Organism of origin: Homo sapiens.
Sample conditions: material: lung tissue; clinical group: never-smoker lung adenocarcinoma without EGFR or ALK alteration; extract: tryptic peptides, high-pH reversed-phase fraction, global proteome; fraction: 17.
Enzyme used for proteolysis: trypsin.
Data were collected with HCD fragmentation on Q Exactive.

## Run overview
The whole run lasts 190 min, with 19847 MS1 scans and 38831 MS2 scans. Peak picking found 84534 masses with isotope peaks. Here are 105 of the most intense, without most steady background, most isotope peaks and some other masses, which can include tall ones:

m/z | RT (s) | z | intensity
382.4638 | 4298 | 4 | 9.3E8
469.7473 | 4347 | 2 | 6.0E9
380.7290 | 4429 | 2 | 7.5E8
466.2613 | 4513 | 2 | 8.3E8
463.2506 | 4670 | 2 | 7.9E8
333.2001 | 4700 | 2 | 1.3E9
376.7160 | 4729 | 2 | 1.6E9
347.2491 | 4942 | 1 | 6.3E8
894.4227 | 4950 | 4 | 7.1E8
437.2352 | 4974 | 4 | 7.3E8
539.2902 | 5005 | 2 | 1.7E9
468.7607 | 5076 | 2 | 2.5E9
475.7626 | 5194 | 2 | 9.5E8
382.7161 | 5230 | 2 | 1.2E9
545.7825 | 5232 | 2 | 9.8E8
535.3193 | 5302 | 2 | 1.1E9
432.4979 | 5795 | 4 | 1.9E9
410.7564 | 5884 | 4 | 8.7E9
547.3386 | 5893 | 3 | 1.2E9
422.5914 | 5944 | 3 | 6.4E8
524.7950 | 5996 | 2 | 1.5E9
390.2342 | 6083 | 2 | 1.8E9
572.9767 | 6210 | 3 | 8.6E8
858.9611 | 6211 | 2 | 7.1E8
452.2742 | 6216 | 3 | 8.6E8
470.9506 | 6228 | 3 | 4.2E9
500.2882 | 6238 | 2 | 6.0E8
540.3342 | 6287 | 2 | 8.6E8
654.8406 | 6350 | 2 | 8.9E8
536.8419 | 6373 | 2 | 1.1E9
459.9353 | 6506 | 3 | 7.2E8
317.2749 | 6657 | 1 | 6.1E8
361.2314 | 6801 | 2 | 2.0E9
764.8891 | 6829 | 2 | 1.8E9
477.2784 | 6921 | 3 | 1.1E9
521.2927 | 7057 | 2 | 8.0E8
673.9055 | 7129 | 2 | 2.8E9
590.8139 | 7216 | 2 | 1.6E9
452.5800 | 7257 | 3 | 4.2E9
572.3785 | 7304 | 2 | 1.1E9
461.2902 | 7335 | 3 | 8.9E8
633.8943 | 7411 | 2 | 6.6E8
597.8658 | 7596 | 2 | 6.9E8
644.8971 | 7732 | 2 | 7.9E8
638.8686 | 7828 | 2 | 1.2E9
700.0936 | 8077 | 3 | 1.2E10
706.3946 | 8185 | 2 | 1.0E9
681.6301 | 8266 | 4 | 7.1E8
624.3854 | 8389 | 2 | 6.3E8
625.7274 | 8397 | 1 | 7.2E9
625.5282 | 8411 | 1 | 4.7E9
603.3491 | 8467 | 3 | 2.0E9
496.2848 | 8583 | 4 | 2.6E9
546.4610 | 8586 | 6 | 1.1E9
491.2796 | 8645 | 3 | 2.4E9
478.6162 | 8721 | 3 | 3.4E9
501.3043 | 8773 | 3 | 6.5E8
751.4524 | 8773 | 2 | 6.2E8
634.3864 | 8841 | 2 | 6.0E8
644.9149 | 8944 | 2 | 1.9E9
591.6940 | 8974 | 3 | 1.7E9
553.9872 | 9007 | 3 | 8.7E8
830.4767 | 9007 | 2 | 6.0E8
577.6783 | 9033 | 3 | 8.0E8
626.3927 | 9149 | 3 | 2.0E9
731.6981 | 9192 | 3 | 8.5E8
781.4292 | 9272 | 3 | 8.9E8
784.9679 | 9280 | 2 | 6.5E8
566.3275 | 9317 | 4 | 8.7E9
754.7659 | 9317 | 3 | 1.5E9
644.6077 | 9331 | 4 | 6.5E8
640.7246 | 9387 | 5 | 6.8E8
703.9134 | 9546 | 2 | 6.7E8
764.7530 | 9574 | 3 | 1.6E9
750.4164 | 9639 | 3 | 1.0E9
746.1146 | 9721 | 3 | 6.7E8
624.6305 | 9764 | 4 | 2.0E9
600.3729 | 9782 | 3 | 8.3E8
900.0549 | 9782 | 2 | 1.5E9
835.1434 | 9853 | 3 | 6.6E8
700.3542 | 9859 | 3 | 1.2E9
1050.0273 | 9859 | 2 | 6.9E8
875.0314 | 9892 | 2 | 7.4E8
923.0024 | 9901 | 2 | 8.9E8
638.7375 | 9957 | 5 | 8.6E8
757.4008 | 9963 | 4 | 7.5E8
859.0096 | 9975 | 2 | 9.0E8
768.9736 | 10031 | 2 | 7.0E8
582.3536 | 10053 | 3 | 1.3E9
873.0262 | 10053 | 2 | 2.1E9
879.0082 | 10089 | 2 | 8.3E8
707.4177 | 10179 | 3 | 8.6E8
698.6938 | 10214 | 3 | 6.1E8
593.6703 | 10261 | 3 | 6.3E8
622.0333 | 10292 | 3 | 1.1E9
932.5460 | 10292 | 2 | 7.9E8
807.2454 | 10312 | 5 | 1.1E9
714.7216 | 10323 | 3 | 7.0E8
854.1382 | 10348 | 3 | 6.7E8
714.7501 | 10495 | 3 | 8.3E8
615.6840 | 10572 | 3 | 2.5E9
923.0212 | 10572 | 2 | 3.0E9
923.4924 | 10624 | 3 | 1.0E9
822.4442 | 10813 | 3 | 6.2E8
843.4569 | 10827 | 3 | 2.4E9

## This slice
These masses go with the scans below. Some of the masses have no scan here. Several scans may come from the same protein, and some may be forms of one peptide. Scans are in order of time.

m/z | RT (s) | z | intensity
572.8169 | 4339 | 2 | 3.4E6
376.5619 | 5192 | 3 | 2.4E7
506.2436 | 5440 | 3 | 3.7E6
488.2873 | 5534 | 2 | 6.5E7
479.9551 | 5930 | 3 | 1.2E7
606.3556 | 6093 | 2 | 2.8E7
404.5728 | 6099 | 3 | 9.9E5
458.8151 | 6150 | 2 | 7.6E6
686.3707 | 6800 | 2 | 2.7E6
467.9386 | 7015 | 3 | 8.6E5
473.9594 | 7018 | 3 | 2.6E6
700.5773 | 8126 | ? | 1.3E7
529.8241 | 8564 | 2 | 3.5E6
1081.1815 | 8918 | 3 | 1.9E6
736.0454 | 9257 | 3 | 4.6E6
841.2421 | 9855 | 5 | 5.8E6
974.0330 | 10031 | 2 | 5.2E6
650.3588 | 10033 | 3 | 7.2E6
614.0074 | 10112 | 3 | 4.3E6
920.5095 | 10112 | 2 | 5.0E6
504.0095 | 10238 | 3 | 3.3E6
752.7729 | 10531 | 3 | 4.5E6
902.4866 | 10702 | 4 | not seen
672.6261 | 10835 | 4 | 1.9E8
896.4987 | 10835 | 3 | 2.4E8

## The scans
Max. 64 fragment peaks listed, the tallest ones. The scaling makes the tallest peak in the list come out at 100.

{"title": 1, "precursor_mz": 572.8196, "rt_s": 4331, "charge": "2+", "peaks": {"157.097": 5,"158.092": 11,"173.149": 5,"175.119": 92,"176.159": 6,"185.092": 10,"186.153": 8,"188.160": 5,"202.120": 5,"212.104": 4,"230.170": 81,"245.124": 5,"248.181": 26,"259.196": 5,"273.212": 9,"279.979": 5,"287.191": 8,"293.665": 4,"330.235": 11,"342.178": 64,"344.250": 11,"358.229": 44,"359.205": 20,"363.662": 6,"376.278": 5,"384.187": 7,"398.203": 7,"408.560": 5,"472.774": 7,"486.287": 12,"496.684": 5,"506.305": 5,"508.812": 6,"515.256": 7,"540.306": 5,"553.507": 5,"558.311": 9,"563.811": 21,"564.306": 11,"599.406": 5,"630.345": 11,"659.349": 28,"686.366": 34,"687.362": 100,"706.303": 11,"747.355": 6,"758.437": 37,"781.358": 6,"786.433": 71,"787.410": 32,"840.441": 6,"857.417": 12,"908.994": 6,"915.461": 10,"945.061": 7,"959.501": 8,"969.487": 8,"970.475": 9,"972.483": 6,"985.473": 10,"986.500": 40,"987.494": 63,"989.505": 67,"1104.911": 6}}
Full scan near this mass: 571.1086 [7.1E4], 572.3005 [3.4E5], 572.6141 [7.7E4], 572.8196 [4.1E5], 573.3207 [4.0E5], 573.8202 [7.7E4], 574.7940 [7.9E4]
ID: [+229.1629]-QQGSGVPSR
Conf.: more likely than not, 65%
Peaks accounted for: y1 +R at 175.119, y3 +PS at 359.205, y7 at 659.349, y8 +Q at 787.410, b1 +[+229.1629]-Q at 358.229, b2 +Q at 486.287, b4 +GS at 630.345, b5 +G at 687.362, b6 +V at 786.433, y1-NH3 at 158.092, y2-NH3 at 245.124, y3-NH3 at 342.178, a1 at 330.235, a6 at 758.437, prec-H2O++ at 563.811, prec-NH3++ at 564.306, GV internal at 157.097, PS internal at 185.092, tag ion at 230.170

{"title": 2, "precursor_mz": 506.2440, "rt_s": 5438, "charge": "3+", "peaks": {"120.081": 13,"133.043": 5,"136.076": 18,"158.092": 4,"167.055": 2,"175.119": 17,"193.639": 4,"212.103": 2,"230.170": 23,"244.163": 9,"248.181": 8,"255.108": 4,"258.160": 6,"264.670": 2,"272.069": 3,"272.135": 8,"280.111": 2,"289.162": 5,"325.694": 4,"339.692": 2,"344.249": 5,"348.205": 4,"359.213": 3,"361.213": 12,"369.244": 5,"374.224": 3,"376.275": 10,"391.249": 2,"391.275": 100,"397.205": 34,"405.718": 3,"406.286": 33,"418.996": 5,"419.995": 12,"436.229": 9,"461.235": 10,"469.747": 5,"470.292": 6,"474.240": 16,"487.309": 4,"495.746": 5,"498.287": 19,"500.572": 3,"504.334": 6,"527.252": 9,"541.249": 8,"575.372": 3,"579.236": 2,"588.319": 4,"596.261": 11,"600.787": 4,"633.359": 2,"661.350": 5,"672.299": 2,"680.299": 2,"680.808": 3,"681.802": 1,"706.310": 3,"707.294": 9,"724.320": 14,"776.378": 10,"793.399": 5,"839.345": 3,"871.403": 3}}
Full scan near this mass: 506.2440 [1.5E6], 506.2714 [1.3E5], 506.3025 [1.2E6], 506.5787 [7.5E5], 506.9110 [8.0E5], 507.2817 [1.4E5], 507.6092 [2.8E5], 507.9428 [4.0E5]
ID: [+229.1629]-REYDQC[+57.0215]FNR
Conf.: almost certain, 99%
Peaks accounted for: y1 +R at 175.119, y2 +N at 289.162, y3 +F at 436.229, y4 +C[+57.0215] at 596.261, y5 +Q at 724.320, y6 +D at 839.345, b1++ +[+229.1629]-R at 193.639, b2++ +E at 258.160, b3++ +Y at 339.692, b4 +D at 793.399, b4++ at 397.205, b5++ +Q at 461.235, b6++ +C[+57.0215] at 541.249, y1-NH3 at 158.092, y2-NH3 at 272.135, y4-NH3 at 579.236, y5-NH3 at 707.294, b2-NH3 at 498.287, b3-NH3 at 661.350, b4-NH3 at 776.378, prec-NH3+++ at 500.572, imm F at 120.081, imm C(cam) at 133.043, imm Y at 136.076, tag ion at 230.170

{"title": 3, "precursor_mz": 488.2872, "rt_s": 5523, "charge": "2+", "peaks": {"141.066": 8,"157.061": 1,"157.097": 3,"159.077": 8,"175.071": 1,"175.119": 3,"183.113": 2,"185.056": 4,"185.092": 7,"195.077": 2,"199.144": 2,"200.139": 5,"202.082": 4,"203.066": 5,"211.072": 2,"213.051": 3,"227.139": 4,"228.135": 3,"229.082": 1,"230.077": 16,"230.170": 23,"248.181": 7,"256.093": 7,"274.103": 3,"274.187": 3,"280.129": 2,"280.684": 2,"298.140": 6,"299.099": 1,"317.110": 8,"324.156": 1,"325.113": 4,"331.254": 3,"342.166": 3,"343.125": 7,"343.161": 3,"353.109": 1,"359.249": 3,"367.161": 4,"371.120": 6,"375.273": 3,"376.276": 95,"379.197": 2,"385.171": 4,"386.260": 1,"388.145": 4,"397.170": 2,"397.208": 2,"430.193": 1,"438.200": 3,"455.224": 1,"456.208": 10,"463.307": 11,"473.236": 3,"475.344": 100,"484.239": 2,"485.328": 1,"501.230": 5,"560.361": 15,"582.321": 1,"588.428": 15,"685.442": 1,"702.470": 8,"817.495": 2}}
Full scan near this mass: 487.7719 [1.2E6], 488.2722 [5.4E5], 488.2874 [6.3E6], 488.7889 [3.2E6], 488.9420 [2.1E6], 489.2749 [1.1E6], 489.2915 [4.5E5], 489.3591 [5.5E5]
ID: ASDNLVK[+229.1629]
Conf.: highly likely, 95%
Peaks accounted for: y1 +K[+229.1629] at 376.276, y2 +V at 475.344, y3 +L at 588.428, y4 +N at 702.470, y5 +D at 817.495, b2 +AS at 159.077, b3 +D at 274.103, b4 +N at 388.145, b5 +L at 501.230, y1-NH3 at 359.249, y4-NH3 at 685.442, b2-H2O at 141.066, b3-H2O at 256.093, b4-NH3 at 371.120, a5 at 473.236, SD-CO internal at 175.071, SD-H2O internal at 185.056, NL-CO internal at 200.139, DN-CO internal at 202.082, SD internal at 203.066, NL internal at 228.135, DN internal at 230.077, SDN-H2O internal at 299.099, SDN internal at 317.110, DNL internal at 343.161, SDNL internal at 430.193, tag ion at 230.170

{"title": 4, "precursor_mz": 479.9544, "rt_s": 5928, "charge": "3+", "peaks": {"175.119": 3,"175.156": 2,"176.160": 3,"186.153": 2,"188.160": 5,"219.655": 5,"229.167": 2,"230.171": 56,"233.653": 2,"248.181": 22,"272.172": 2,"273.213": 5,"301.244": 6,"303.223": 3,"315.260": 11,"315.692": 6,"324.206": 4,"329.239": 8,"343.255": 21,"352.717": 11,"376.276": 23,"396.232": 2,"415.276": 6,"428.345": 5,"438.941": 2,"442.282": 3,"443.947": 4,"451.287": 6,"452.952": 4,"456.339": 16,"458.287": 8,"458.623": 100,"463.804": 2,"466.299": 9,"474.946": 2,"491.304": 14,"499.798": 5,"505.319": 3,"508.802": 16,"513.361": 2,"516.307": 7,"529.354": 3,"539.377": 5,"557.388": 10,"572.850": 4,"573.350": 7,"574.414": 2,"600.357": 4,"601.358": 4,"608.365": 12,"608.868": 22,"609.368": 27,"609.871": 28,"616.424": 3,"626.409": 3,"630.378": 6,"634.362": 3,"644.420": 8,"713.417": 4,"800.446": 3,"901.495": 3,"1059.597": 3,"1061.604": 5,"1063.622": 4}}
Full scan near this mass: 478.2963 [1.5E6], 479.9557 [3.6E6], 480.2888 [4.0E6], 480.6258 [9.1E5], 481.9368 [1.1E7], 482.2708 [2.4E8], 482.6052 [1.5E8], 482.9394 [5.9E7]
ID: [+229.1629]-LITSM[+15.9949]RDK[+229.1629]
Conf.: almost certain, 99%
Peaks accounted for: y1 +K[+229.1629] at 376.276, y2 +D at 491.304, y3++ +R at 324.206, b1 +[+229.1629]-L at 343.255, b2 +I at 456.339, b3 +T at 557.388, b4 +S at 644.420, y3-NH3 at 630.378, y3-NH3++ at 315.692, b3-H2O at 539.377, b4-H2O at 626.409, a1 at 315.260, a2 at 428.345, a4 at 616.424, prec-CH4SO+++ at 458.623, tag ion at 230.171

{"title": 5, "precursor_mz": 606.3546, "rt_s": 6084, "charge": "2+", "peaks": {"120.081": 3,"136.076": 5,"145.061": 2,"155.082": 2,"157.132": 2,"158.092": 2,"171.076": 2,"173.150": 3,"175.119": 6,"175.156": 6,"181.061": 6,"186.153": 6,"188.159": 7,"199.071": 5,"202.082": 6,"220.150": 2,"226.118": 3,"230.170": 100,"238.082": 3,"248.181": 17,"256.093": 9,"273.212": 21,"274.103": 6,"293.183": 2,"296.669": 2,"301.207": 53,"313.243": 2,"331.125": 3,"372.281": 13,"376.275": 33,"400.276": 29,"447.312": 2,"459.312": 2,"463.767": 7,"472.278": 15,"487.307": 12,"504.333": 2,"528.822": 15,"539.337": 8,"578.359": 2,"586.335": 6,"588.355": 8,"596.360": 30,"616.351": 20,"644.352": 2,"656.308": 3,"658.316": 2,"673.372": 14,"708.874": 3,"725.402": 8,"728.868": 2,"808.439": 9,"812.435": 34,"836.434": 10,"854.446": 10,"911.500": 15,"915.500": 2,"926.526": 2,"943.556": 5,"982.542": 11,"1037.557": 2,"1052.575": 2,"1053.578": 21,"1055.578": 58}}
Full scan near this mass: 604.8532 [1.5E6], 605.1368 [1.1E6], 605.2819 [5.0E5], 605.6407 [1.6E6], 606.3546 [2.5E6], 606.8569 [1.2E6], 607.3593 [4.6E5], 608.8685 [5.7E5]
ID: [+229.1629]-AVSEGYK[+229.1629]
Conf.: almost certain, 99%
Peaks accounted for: y1 +K[+229.1629] at 376.275, y2 +Y at 539.337, y3 +G at 596.360, y4 +E at 725.402, y5 +S at 812.435, y6 +V at 911.500, b1 +[+229.1629]-A at 301.207, b2 +V at 400.276, b3 +S at 487.307, b4 +E at 616.351, b5 +G at 673.372, b6 +Y at 836.434, a1 at 273.212, a2 at 372.281, a3 at 459.312, a4 at 588.355, a6 at 808.439, SEG-H2O internal at 256.093, SEG internal at 274.103, imm Y at 136.076, tag ion at 230.170

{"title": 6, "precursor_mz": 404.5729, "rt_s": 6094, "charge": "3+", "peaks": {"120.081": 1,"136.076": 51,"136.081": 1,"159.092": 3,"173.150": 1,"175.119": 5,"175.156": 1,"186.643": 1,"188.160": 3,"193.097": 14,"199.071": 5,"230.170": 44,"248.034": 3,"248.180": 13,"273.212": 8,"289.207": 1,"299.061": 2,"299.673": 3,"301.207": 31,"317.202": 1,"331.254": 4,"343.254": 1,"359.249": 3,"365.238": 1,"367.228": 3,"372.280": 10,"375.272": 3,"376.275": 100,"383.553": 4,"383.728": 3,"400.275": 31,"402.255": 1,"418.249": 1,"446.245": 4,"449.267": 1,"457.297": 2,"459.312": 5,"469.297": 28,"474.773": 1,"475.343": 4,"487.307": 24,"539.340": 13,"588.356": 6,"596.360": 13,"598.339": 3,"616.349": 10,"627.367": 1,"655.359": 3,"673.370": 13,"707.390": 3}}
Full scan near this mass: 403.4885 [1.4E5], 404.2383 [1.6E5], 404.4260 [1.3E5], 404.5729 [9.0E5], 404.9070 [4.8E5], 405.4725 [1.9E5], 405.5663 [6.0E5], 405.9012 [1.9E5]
Same neutral mass as scan 5, in a different charge state and at about the same time. Shared peaks include scan 5's b1, b2, b3, b4, b5, y1, y2 and y3.
ID: [+229.1629]-AVSEGYK[+229.1629]
Conf.: almost certain, 99%
Peaks accounted for: y1 +K[+229.1629] at 376.275, y2 +Y at 539.340, y3 +G at 596.360, b1 +[+229.1629]-A at 301.207, b2 +V at 400.275, b3 +S at 487.307, b4 +E at 616.349, b5 +G at 673.370, y1-NH3 at 359.249, y4-H2O at 707.390, b3-H2O at 469.297, b4-H2O at 598.339, b5-H2O at 655.359, a1 at 273.212, a2 at 372.280, a3 at 459.312, a4 at 588.356, imm Y at 136.076, tag ion at 230.170

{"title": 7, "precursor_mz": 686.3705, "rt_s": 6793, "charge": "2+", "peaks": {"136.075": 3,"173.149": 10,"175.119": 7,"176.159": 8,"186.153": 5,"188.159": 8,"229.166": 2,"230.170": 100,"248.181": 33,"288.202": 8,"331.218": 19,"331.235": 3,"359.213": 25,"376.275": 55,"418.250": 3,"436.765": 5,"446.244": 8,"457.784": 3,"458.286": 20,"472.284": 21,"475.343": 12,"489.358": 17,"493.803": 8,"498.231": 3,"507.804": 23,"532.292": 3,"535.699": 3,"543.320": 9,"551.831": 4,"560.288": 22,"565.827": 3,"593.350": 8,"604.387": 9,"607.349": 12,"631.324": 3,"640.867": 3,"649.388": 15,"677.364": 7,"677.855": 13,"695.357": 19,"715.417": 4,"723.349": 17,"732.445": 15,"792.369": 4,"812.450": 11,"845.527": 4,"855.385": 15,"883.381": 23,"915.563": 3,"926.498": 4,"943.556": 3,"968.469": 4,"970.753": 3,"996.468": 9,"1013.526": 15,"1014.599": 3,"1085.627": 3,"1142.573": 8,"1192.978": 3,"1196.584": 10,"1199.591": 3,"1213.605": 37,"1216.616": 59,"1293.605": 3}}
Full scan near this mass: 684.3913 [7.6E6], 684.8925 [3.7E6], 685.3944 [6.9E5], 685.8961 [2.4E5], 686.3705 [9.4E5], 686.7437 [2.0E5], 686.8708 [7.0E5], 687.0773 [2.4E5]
ID: not identified

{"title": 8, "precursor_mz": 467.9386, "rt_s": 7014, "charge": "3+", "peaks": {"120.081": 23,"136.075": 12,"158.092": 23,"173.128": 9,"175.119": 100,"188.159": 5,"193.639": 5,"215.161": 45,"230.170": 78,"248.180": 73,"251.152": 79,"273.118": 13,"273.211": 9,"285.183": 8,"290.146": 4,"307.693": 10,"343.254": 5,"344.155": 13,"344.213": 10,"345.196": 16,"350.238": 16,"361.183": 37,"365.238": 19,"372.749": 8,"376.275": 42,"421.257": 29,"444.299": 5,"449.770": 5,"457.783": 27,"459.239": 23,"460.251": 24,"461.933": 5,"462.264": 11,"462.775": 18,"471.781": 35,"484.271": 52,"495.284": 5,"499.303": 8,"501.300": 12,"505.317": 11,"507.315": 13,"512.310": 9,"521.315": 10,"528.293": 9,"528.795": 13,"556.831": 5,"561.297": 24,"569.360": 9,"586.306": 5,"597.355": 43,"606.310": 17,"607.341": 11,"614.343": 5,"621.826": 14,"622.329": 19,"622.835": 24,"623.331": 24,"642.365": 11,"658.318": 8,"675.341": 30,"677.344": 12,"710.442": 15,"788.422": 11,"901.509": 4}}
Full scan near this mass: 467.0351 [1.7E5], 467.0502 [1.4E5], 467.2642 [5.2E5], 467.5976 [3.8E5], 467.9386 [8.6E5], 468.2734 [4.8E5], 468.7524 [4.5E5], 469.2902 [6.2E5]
ID: [+229.1629]-RDILNTVADR
Conf.: almost certain, 99%
Peaks accounted for: y1 +R at 175.119, y2 +D at 290.146, y3 +A at 361.183, y4 +V at 460.251, y5 +T at 561.297, y6 +N at 675.341, y7 +L at 788.422, y8 +I at 901.509, b1++ +[+229.1629]-R at 193.639, b2 +D at 501.300, b2++ at 251.152, b3++ +I at 307.693, b5++ +LN at 421.257, b6++ +T at 471.781, b7++ +V at 521.315, b8++ +A at 556.831, b9++ +D at 614.343, y1-NH3 at 158.092, y2-NH3 at 273.118, y3-NH3 at 344.155, y6-NH3 at 658.318, b2-NH3 at 484.271, b3-NH3 at 597.355, b4-NH3 at 710.442, b6-H2O++ at 462.775, b7-H2O++ at 512.310, prec-H2O+++ at 461.933, prec-NH3+++ at 462.264, tag ion at 230.170

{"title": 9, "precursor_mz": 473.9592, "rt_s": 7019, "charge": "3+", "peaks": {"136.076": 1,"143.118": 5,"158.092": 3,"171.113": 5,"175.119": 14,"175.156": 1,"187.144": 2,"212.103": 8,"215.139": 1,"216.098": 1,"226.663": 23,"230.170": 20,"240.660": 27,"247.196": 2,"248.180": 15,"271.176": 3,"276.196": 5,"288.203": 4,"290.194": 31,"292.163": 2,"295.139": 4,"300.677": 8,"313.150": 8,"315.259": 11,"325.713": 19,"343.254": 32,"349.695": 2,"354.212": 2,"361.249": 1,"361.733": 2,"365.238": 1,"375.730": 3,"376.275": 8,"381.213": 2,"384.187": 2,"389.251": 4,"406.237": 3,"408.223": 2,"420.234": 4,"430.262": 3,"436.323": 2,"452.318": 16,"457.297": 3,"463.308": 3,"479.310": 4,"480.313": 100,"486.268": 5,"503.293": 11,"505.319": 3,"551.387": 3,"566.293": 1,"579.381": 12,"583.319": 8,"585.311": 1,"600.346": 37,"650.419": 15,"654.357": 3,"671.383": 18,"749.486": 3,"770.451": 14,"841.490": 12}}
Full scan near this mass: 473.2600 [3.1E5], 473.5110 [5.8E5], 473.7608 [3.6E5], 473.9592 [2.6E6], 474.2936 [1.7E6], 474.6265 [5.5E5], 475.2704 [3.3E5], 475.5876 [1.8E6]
ID: [+229.1629]-LHVAVAPNTLR
Conf.: almost certain, 99%
Peaks accounted for: y1 +R at 175.119, y2 +L at 288.203, y3 +T at 389.251, y4 +N at 503.293, y5 +P at 600.346, y5++ at 300.677, y6 +A at 671.383, y7 +V at 770.451, y8 +A at 841.490, b1 +[+229.1629]-L at 343.254, b2 +H at 480.313, b2++ at 240.660, b3 +V at 579.381, b3++ at 290.194, b4 +A at 650.419, b4++ at 325.713, b5 +V at 749.486, y1-NH3 at 158.092, y2-NH3 at 271.176, y4-NH3 at 486.268, y5-NH3 at 583.319, y5-NH3++ at 292.163, y6-NH3 at 654.357, a1 at 315.259, a2 at 452.318, a3 at 551.387, VA-CO internal at 143.118, VA internal at 171.113, TL-CO internal at 187.144, PN internal at 212.103, TL internal at 215.139, NT internal at 216.098, PNT-H2O internal at 295.139, PNT internal at 313.150, APNT internal at 384.187, tag ion at 230.170

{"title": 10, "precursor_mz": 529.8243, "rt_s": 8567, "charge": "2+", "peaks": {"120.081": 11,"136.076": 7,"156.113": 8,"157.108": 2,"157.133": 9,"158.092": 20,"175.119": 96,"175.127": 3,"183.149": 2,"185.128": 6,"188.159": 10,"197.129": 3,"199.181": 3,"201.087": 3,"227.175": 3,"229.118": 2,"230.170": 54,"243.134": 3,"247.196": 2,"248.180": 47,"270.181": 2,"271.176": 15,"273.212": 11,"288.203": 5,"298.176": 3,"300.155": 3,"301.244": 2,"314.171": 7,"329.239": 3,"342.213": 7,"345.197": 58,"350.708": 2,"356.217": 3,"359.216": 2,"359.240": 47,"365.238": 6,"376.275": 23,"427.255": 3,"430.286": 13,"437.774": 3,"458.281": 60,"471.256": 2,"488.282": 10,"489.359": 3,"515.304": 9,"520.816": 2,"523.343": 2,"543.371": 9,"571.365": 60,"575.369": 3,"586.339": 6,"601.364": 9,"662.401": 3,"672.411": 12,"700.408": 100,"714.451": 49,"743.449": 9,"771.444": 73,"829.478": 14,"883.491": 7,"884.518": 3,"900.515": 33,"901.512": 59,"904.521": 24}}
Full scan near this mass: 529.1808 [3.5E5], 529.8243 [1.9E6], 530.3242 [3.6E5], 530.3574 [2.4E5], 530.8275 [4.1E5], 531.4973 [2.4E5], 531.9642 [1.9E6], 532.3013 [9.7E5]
ID: [+229.1629]-DLIEAIR
Conf.: more likely than not, 80%
Also possible: [+229.1629]-DLLEALR, less likely, 15%
Peaks accounted for, assuming the first: y1 +R at 175.119, y2 +I at 288.203, y3 +A at 359.240, y4 +E at 488.282, y5 +I at 601.364, y6 +L at 714.451, b1 +[+229.1629]-D at 345.197, b2 +L at 458.281, b3 +I at 571.365, b4 +E at 700.408, b5 +A at 771.444, y1-H2O at 157.108, y1-NH3 at 158.092, y2-NH3 at 271.176, y3-NH3 at 342.213, y4-NH3 at 471.256, a2 at 430.286, a3 at 543.371, a4 at 672.411, a5 at 743.449, prec-H2O++ at 520.816, AI-CO internal at 157.133, AI internal at 185.128, LI-CO internal at 199.181, EA internal at 201.087, LI internal at 227.175, IE internal at 243.134, IEA internal at 314.171, LIE internal at 356.217, LIEA internal at 427.255, tag ion at 230.170

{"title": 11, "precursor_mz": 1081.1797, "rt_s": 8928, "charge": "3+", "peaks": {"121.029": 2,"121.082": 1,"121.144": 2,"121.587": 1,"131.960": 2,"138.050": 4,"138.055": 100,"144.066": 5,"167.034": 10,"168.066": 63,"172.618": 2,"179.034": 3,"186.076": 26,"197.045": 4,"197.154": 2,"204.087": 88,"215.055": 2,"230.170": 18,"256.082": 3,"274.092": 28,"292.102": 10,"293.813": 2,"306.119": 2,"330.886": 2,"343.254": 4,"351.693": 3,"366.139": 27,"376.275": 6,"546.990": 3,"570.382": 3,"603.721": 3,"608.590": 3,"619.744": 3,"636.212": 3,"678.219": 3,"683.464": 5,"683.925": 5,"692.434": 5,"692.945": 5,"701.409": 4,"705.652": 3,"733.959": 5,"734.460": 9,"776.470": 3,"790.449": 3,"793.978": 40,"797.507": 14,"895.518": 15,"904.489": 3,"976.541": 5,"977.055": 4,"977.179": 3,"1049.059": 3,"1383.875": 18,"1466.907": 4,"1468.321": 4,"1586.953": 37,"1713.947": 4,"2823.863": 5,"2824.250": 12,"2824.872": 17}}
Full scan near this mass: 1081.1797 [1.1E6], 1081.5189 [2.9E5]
ID: no reliable match

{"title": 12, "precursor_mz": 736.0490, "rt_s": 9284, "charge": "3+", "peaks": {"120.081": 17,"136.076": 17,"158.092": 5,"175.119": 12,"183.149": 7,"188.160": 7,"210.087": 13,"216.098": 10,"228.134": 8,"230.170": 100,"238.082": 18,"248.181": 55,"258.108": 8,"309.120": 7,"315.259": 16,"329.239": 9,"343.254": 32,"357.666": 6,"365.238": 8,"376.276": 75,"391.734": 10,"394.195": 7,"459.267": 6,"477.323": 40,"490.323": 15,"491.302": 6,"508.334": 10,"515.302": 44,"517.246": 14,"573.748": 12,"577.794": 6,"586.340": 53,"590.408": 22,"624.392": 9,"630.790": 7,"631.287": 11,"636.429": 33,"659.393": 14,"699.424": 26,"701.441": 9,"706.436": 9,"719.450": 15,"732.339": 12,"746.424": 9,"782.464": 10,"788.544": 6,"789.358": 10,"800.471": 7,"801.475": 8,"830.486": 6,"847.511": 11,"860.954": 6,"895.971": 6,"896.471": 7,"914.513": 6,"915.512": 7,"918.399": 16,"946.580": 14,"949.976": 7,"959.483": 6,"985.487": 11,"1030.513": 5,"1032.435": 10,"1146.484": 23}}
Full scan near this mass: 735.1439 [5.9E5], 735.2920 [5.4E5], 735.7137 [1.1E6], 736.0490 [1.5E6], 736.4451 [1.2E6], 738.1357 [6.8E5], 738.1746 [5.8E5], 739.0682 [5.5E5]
ID: [+229.1629]-GDDNTGENNIVQELTK[+229.1629] at M+1
Conf.: almost certain, 99%
Peaks accounted for: y1 +K[+229.1629] at 376.276, y2 +T at 477.323, y3 +L at 590.408, y4 +E at 719.450, y5 +Q at 847.511, y6 +V at 946.580, b3 +[+229.1629]-GDD at 517.246, b4 +N at 631.287, b5 +T at 732.339, b6 +G at 789.358, b7 +E at 918.399, b8 +N at 1032.435, b9 +N at 1146.484, y4-H2O at 701.441, y5-NH3 at 830.486, tag ion at 230.170

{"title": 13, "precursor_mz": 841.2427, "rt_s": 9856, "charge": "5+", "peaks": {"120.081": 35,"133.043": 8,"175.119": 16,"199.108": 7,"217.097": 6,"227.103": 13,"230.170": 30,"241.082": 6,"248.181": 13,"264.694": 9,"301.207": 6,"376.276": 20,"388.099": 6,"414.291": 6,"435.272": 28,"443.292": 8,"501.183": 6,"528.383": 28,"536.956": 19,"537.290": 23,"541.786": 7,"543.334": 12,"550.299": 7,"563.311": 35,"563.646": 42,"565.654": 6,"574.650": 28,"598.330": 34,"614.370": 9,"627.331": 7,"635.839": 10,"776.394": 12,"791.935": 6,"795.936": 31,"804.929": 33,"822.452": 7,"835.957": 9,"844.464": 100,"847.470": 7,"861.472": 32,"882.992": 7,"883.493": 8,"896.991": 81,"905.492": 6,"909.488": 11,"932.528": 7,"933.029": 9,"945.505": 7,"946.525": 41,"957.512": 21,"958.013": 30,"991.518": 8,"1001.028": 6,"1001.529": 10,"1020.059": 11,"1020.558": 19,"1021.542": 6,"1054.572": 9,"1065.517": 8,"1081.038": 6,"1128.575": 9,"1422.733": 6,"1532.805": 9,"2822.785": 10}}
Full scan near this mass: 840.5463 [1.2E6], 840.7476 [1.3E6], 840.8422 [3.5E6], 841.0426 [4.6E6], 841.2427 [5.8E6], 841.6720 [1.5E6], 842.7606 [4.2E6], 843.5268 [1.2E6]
ID: [+229.1629]-ALEATTEHIRQELAVFC[+57.0215]SPEPPAK[+229.1629]TSTPEDFIR at M+3
Conf.: almost certain, 99%
Peaks accounted for: y1 +R at 175.119, y3 +FI at 435.272, y4 +D at 550.299, y6 +PE at 776.394, y9 +TST at 1065.517, y12++ +PAK[+229.1629] at 795.936, y13++ +P at 844.464, y13+++ at 563.311, y15++ +PE at 957.512, y16++ +S at 1001.028, y17++ +C[+57.0215] at 1081.038, y27+++ at 1128.575, b1 +[+229.1629]-A at 301.207, b2 +L at 414.291, b3 +E at 543.334, b4 +A at 614.370, b7 +TTE at 945.505, b8++ +H at 541.786, b9++ +I at 598.330, b12++ +RQE at 804.929, b12+++ at 536.956, b13++ +L at 861.472, b13+++ at 574.650, b14++ +A at 896.991, b15++ +V at 946.525, b16++ +F at 1020.059, y13-NH3++ at 835.957, TP internal at 199.108, PE internal at 227.103, imm F at 120.081, imm C(cam) at 133.043, tag ion at 230.170, b12+++ 13C at 537.290, y13+++ 13C at 563.646, y15++ 13C at 958.013, y16++ 13C at 1001.529, b16++ 13C at 1020.558

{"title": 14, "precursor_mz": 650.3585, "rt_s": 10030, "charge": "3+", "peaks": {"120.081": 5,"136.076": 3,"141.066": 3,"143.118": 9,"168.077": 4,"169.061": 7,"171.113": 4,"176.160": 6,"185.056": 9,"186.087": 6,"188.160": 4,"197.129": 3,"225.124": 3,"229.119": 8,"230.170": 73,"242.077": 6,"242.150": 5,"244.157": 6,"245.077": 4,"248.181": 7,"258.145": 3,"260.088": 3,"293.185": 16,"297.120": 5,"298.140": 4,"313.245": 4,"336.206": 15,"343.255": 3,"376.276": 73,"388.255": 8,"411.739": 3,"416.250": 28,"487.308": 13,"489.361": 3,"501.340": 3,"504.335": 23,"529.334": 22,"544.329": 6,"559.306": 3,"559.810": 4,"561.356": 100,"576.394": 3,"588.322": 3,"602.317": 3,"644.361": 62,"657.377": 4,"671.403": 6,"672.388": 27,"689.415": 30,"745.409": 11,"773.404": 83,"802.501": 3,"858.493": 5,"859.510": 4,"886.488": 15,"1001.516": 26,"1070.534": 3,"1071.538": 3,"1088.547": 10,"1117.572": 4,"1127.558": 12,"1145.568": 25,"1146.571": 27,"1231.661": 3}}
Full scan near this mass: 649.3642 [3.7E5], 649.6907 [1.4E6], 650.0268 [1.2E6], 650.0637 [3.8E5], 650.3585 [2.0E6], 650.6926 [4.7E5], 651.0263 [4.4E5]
ID: [+229.1629]-WLDELDSGLQGQK[+229.1629] at M+2
Conf.: almost certain, 99%
Peaks accounted for: y1 +K[+229.1629] at 376.276, y2 +Q at 504.335, y3 +G at 561.356, y4 +Q at 689.415, y5 +L at 802.501, b1 +[+229.1629]-W at 416.250, b2 +L at 529.334, b3 +D at 644.361, b4 +E at 773.404, b5 +L at 886.488, b6 +D at 1001.516, b7 +S at 1088.547, b8 +G at 1145.568, y2-NH3 at 487.308, y2-NH3++ at 244.157, y3-NH3 at 544.329, y4-H2O at 671.403, y4-NH3 at 672.388, b7-H2O at 1070.534, b8-H2O at 1127.558, a1 at 388.255, a2 at 501.340, a4 at 745.409, a5 at 858.493, a8 at 1117.572, GL-CO internal at 143.118, GL internal at 171.113, QG internal at 186.087, LD internal at 229.119, DSG-H2O internal at 242.077, LQ internal at 242.150, DE internal at 245.077, SGL internal at 258.145, DSG internal at 260.088, tag ion at 230.170, b7-H2O 13C at 1071.538, b8 13C at 1146.571

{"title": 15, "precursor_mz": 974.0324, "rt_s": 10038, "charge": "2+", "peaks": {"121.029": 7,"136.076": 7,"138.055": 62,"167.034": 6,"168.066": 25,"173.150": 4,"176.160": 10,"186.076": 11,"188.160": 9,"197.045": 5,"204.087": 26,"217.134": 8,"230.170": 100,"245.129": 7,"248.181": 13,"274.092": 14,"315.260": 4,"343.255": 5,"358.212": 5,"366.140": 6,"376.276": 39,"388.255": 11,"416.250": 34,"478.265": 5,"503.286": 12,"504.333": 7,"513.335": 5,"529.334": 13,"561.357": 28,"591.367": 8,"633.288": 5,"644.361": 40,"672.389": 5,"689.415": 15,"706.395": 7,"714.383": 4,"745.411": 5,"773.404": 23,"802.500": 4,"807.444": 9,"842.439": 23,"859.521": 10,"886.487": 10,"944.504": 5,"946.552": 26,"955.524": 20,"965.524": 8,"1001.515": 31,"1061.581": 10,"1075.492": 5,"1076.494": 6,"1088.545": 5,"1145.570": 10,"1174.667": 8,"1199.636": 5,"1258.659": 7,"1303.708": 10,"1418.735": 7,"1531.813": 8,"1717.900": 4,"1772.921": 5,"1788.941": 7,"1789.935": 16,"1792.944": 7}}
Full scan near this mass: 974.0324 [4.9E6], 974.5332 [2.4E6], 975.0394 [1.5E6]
ID: [+229.1629]-WLDELDSGLQGQK[+229.1629]
Conf.: almost certain, 99%
Peaks accounted for: y1 +K[+229.1629] at 376.276, y2 +Q at 504.333, y3 +G at 561.357, y4 +Q at 689.415, y5 +L at 802.500, y6 +G at 859.521, y7 +S at 946.552, y8 +D at 1061.581, y9 +L at 1174.667, y10 +E at 1303.708, y11 +D at 1418.735, y12 +L at 1531.813, b1 +[+229.1629]-W at 416.250, b2 +L at 529.334, b3 +D at 644.361, b4 +E at 773.404, b5 +L at 886.487, b6 +D at 1001.515, b7 +S at 1088.545, b8 +G at 1145.570, b9 +L at 1258.659, y4-NH3 at 672.389, a1 at 388.255, a4 at 745.411, prec-NH3++ at 965.524, tag ion at 230.170

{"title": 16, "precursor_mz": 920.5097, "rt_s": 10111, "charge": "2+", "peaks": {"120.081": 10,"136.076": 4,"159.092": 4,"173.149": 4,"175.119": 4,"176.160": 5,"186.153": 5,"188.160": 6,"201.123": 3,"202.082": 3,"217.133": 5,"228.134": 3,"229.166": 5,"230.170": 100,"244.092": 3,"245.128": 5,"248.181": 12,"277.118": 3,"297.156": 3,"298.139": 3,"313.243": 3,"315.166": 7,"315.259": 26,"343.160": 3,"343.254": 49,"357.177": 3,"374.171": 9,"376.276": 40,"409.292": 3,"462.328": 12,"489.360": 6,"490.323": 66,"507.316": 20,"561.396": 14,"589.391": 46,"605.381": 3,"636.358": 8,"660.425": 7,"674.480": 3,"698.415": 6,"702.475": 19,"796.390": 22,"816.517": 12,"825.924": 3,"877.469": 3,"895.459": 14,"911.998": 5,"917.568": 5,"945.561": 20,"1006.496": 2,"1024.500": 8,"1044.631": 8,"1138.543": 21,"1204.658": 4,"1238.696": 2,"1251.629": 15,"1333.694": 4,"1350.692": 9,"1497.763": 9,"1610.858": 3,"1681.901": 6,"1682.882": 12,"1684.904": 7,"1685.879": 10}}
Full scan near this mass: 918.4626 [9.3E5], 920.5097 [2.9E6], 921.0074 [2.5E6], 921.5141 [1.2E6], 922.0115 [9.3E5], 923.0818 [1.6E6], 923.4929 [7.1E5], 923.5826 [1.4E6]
ID: [+229.1629]-LFVINEVC[+57.0215]EMK[+229.1629]
Conf.: almost certain, 99%
Peaks accounted for: y1 +K[+229.1629] at 376.276, y2 +M at 507.316, y3 +E at 636.358, y4 +C[+57.0215] at 796.390, y5 +V at 895.459, y6 +E at 1024.500, y7 +N at 1138.543, y8 +I at 1251.629, y9 +V at 1350.692, y10 +F at 1497.763, b1 +[+229.1629]-L at 343.254, b2 +F at 490.323, b3 +V at 589.391, b4 +I at 702.475, b5 +N at 816.517, b6 +E at 945.561, b7 +V at 1044.631, b8 +C[+57.0215] at 1204.658, b9 +E at 1333.694, y6-H2O at 1006.496, a1 at 315.259, a2 at 462.328, a3 at 561.396, a4 at 674.480, a6 at 917.568, prec-NH3++ at 911.998, IN internal at 228.134, NE internal at 244.092, NEV internal at 343.160, INE internal at 357.177, imm F at 120.081, tag ion at 230.170

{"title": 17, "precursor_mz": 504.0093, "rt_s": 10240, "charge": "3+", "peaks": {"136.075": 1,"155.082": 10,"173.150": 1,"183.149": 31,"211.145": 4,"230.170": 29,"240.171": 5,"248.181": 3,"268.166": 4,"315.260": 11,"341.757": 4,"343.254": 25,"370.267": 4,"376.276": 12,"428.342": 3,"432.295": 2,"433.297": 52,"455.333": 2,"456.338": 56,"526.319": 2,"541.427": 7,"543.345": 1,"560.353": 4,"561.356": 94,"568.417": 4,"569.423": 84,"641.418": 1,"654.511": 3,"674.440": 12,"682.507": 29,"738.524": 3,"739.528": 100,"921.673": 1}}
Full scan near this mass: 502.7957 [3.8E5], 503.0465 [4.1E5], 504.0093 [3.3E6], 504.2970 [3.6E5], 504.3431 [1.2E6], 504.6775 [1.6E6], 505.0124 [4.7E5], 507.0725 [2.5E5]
ID: [+229.1629]-ILLLGPIGAGK[+229.1629]
Conf.: almost certain, 99%
Peaks accounted for: y1 +K[+229.1629] at 376.276, y2 +G at 433.297, y4 +GA at 561.356, y5 +I at 674.440, b1 +[+229.1629]-I at 343.254, b2 +L at 456.338, b3 +L at 569.423, b4 +L at 682.507, b5 +G at 739.528, y4-H2O at 543.345, a1 at 315.260, a2 at 428.342, a3 at 541.427, a4 at 654.511, GP internal at 155.082, PI-CO internal at 183.149, PI internal at 211.145, LGP internal at 268.166, tag ion at 230.170

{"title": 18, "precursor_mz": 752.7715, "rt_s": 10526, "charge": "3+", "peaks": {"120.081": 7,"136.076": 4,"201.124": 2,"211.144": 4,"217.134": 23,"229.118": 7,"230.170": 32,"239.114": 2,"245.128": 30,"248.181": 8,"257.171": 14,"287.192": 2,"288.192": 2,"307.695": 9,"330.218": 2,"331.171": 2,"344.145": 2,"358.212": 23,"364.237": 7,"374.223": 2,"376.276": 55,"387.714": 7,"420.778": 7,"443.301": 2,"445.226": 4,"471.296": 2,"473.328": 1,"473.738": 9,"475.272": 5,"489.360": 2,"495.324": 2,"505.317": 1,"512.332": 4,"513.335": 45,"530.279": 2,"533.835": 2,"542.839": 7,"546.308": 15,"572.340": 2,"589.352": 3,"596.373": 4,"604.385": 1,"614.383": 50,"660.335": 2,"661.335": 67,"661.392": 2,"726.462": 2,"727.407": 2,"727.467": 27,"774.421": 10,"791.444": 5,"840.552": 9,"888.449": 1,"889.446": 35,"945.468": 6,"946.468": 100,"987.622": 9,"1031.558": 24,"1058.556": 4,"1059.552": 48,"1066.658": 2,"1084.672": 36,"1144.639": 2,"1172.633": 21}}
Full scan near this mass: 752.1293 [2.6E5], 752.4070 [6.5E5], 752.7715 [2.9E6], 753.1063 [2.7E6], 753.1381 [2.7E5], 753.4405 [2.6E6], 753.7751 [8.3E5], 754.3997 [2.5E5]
ID: [+229.1629]-GSTADLDGLLPFLLTHK[+229.1629]
Conf.: almost certain, 99%
Peaks accounted for: y1 +K[+229.1629] at 376.276, y2 +H at 513.335, y2++ at 257.171, y3 +T at 614.383, y3++ at 307.695, y4 +L at 727.467, y4++ at 364.237, y5 +L at 840.552, y5++ at 420.778, y6 +F at 987.622, y7 +P at 1084.672, y7++ at 542.839, b1 +[+229.1629]-G at 287.192, b2 +S at 374.223, b3 +T at 475.272, b4 +A at 546.308, b5 +D at 661.335, b6 +L at 774.421, b7 +D at 889.446, b8 +G at 946.468, b9 +L at 1059.552, b10 +L at 1172.633, y2-H2O at 495.324, y3-H2O at 596.373, y7-H2O at 1066.658, y7-H2O++ at 533.835, a9 at 1031.558, a10 at 1144.639, DL-CO internal at 201.124, LP internal at 211.144, PF-CO internal at 217.134, DL internal at 229.118, TH internal at 239.114, PF internal at 245.128, DLD internal at 344.145, LPF internal at 358.212, LLPF internal at 471.296, imm F at 120.081, tag ion at 230.170

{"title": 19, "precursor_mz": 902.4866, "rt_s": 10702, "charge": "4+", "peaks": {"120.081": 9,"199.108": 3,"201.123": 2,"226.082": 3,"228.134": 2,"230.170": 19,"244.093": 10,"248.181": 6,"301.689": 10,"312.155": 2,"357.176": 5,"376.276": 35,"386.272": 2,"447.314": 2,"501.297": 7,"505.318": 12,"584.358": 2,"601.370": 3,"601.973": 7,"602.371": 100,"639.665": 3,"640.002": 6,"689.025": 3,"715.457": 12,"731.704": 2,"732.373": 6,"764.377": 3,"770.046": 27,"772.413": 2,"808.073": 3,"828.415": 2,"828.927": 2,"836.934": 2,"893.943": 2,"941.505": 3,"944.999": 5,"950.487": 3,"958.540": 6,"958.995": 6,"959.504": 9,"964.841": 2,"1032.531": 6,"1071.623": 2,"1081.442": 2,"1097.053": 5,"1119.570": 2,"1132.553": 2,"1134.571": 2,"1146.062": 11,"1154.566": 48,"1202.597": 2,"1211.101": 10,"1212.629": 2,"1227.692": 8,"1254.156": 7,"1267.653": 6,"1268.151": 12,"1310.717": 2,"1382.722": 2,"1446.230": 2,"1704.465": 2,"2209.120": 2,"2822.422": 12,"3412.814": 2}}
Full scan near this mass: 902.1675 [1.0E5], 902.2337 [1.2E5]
ID: [+229.1629]-RDILNTVADRC[+57.0215]EMLFEDLLLNEIPEK[+229.1629] at M+2
Conf.: almost certain, 99%
Peaks accounted for: y1 +K[+229.1629] at 376.276, y2 +E at 505.318, y3 +P at 602.371, y3++ at 301.689, y4 +I at 715.457, y6 +NE at 958.540, y7 +L at 1071.623, b1 +[+229.1629]-R at 386.272, b2 +D at 501.297, b9 at 1227.692, b11++ +RC[+57.0215] at 772.413, b12++ +E at 836.934, b13+++ +M at 601.973, b14++ +L at 958.995, b14+++ at 639.665, b15++ +F at 1032.531, b16++ +E at 1097.053, b16+++ at 731.704, b17++ +D at 1154.566, b17+++ at 770.046, b18++ +L at 1211.101, b19++ +L at 1267.653, y3-H2O at 584.358, y6-NH3 at 941.505, b12-NH3++ at 828.415, b13-NH3++ at 893.943, b14-NH3++ at 950.487, b17-NH3++ at 1146.062, b18-NH3++ at 1202.597, TV internal at 201.123, NE-H2O internal at 226.082, LN internal at 228.134, NE internal at 244.093, LNE internal at 357.176, imm F at 120.081, tag ion at 230.170, b14+++ 13C at 640.002, b14++ 13C at 959.504, b19++ 13C at 1268.151

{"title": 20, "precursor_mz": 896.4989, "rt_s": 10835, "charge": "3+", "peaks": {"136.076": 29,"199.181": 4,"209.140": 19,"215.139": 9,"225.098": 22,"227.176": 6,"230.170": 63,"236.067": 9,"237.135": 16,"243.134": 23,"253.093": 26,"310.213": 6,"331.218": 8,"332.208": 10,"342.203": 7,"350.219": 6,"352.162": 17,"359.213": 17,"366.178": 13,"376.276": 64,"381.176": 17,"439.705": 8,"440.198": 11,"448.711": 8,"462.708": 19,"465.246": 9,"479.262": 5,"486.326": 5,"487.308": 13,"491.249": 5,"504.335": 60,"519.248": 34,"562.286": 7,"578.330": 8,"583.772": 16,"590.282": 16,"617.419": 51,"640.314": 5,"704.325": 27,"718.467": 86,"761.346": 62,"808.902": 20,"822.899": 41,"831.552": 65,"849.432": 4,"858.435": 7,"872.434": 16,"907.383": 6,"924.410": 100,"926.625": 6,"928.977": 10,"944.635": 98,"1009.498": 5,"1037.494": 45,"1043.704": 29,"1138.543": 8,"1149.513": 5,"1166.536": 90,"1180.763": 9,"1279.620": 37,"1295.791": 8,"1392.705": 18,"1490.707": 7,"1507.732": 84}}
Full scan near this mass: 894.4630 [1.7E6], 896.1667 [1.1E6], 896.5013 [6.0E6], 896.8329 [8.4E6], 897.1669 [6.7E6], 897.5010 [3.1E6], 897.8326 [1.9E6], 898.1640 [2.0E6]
ID: [+229.1629]-EC[+57.0215]ANGYLELLDHVLLTLQK[+229.1629]
Conf.: almost certain, 99%
Peaks accounted for: y1 +K[+229.1629] at 376.276, y2 +Q at 504.335, y3 +L at 617.419, y4 +T at 718.467, y5 +L at 831.552, y6 +L at 944.635, y7 +V at 1043.704, y8 +H at 1180.763, y9 +D at 1295.791, b1 +[+229.1629]-E at 359.213, b2 +C[+57.0215] at 519.248, b3 +A at 590.282, b4 +N at 704.325, b5 +G at 761.346, b6 +Y at 924.410, b7 +L at 1037.494, b8 +E at 1166.536, b9 +L at 1279.620, b10 +L at 1392.705, b11 +D at 1507.732, b12++ +H at 822.899, b13++ +V at 872.434, b14++ +L at 928.977, y2-H2O at 486.326, y2-NH3 at 487.308, y6-H2O at 926.625, b6-NH3 at 907.383, b8-NH3 at 1149.513, b11-NH3 at 1490.707, a1 at 331.218, a2 at 491.249, a3 at 562.286, a7 at 1009.498, a8 at 1138.543, LL-CO internal at 199.181, HV-CO internal at 209.140, LT internal at 215.139, DH-CO internal at 225.098, LL internal at 227.176, HV internal at 237.135, LE internal at 243.134, DH internal at 253.093, LLD internal at 342.203, HVL internal at 350.219, DHV internal at 352.162, LDH internal at 366.178, LDHV internal at 465.246, LLDH internal at 479.262, imm Y at 136.076, tag ion at 230.170

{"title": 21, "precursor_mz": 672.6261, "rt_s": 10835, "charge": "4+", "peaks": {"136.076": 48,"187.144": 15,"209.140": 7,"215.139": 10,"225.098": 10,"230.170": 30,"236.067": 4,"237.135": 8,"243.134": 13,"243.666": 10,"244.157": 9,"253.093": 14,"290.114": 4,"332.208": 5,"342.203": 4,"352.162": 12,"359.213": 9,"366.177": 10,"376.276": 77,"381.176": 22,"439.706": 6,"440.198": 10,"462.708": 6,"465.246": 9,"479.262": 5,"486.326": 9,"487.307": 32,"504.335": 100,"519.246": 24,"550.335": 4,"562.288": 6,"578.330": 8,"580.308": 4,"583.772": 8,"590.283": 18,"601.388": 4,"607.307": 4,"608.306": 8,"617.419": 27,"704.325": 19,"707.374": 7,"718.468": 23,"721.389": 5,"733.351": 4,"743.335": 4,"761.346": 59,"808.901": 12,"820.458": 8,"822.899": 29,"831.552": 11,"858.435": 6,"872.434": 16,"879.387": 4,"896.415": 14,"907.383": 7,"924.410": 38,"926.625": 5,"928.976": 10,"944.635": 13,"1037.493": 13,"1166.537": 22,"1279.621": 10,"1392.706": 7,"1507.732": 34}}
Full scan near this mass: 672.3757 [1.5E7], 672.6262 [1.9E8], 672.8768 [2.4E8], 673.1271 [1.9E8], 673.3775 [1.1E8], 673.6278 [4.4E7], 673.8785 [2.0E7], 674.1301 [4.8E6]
The same neutral mass as scan 20, in a different charge state and at about the same time. The peaks in common include scan 20's b13++, b14++, y1, y2, y3, y4, y5 and y6.
ID: [+229.1629]-EC[+57.0215]ANGYLELLDHVLLTLQK[+229.1629]
Conf.: almost certain, 99%
Peaks accounted for: y1 +K[+229.1629] at 376.276, y2 +Q at 504.335, y3 +L at 617.419, y4 +T at 718.468, y5 +L at 831.552, y6 +L at 944.635, b1 +[+229.1629]-E at 359.213, b2 +C[+57.0215] at 519.246, b3 +A at 590.283, b4 +N at 704.325, b5 +G at 761.346, b6 +Y at 924.410, b7 +L at 1037.493, b8 +E at 1166.537, b9 +L at 1279.621, b10 +L at 1392.706, b11 +D at 1507.732, b12++ +H at 822.899, b13++ +V at 872.434, b14++ +L at 928.976, y2-H2O at 486.326, y2-NH3 at 487.307, y2-NH3++ at 244.157, y6-H2O at 926.625, b5-H2O at 743.335, b6-NH3 at 907.383, a3 at 562.288, a5 at 733.351, a6 at 896.415, LT-CO internal at 187.144, HV-CO internal at 209.140, LT internal at 215.139, DH-CO internal at 225.098, HV internal at 237.135, LE internal at 243.134, DH internal at 253.093, LLD internal at 342.203, DHV internal at 352.162, LDH internal at 366.177, LDHV internal at 465.246, LLDH internal at 479.262, imm Y at 136.076, tag ion at 230.170

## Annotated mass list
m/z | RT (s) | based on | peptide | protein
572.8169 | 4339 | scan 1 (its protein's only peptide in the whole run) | [+229.1629]-QQGSGVPSR (uncertain) | IGLV5-39 (or a close relative), if the peptide is right (rests on one peptide)
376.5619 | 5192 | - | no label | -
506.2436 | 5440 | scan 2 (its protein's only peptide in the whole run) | [+229.1629]-REYDQC[+57.0215]FNR | TRIAP1 (rests on one peptide)
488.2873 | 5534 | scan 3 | ASDNLVK[+229.1629] | TLN1
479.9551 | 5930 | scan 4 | [+229.1629]-LITSM[+15.9949]RDK[+229.1629] | TLN1
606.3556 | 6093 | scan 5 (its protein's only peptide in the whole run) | [+229.1629]-AVSEGYK[+229.1629] | CDA (rests on one peptide)
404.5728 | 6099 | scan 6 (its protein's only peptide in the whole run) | [+229.1629]-AVSEGYK[+229.1629] | CDA (rests on one peptide)
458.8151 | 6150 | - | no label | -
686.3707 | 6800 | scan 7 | no label | -
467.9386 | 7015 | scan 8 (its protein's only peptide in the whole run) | [+229.1629]-RDILNTVADR | ODR4 (rests on one peptide)
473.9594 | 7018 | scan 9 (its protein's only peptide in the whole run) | [+229.1629]-LHVAVAPNTLR | SIGLEC1 (rests on one peptide)
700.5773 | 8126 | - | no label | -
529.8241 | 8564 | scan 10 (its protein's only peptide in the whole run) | [+229.1629]-DLIEAIR (I or L uncertain) | ITPRIP (or a close relative) (rests on one peptide)
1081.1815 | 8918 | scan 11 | no label | -
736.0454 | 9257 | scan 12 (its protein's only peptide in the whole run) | [+229.1629]-GDDNTGENNIVQELTK[+229.1629] at M+1 | ASAP2 (rests on one peptide)
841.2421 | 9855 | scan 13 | [+229.1629]-ALEATTEHIRQELAVFC[+57.0215]SPEPPAK[+229.1629]TSTPEDFIR at M+3 | TLN1
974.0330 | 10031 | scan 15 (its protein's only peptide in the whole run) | [+229.1629]-WLDELDSGLQGQK[+229.1629] | GSDMB (rests on one peptide)
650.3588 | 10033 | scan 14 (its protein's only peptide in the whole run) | [+229.1629]-WLDELDSGLQGQK[+229.1629] at M+2 | GSDMB (rests on one peptide)
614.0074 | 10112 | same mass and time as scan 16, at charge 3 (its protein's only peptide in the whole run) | [+229.1629]-LFVINEVC[+57.0215]EMK[+229.1629] | BRIX1 (rests on one peptide)
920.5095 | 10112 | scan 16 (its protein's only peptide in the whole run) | [+229.1629]-LFVINEVC[+57.0215]EMK[+229.1629] | BRIX1 (rests on one peptide)
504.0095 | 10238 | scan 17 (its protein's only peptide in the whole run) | [+229.1629]-ILLLGPIGAGK[+229.1629] | IFI44 (rests on one peptide)
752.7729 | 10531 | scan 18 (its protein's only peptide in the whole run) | [+229.1629]-GSTADLDGLLPFLLTHK[+229.1629] | TRPV4 (rests on one peptide)
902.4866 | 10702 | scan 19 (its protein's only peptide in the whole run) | [+229.1629]-RDILNTVADRC[+57.0215]EMLFEDLLLNEIPEK[+229.1629] at M+2 | ODR4 (rests on one peptide)
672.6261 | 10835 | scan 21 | [+229.1629]-EC[+57.0215]ANGYLELLDHVLLTLQK[+229.1629] | TLN1
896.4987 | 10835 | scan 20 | [+229.1629]-EC[+57.0215]ANGYLELLDHVLLTLQK[+229.1629] | TLN1

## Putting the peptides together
- Scans 3, 4, 13, 20 and 21: 4 peptides of Talin-1 (TLN1, Q9Y490). These scans cover residues 1647-1654, 2145-2177, 2242-2260 and 2466-2472 of its 2541 residues.
- Scans 8 and 19: 2 peptides of Protein odr-4 homolog (ODR4, Q5SWX8). These scans cover residues 307-332 of its 454 residues.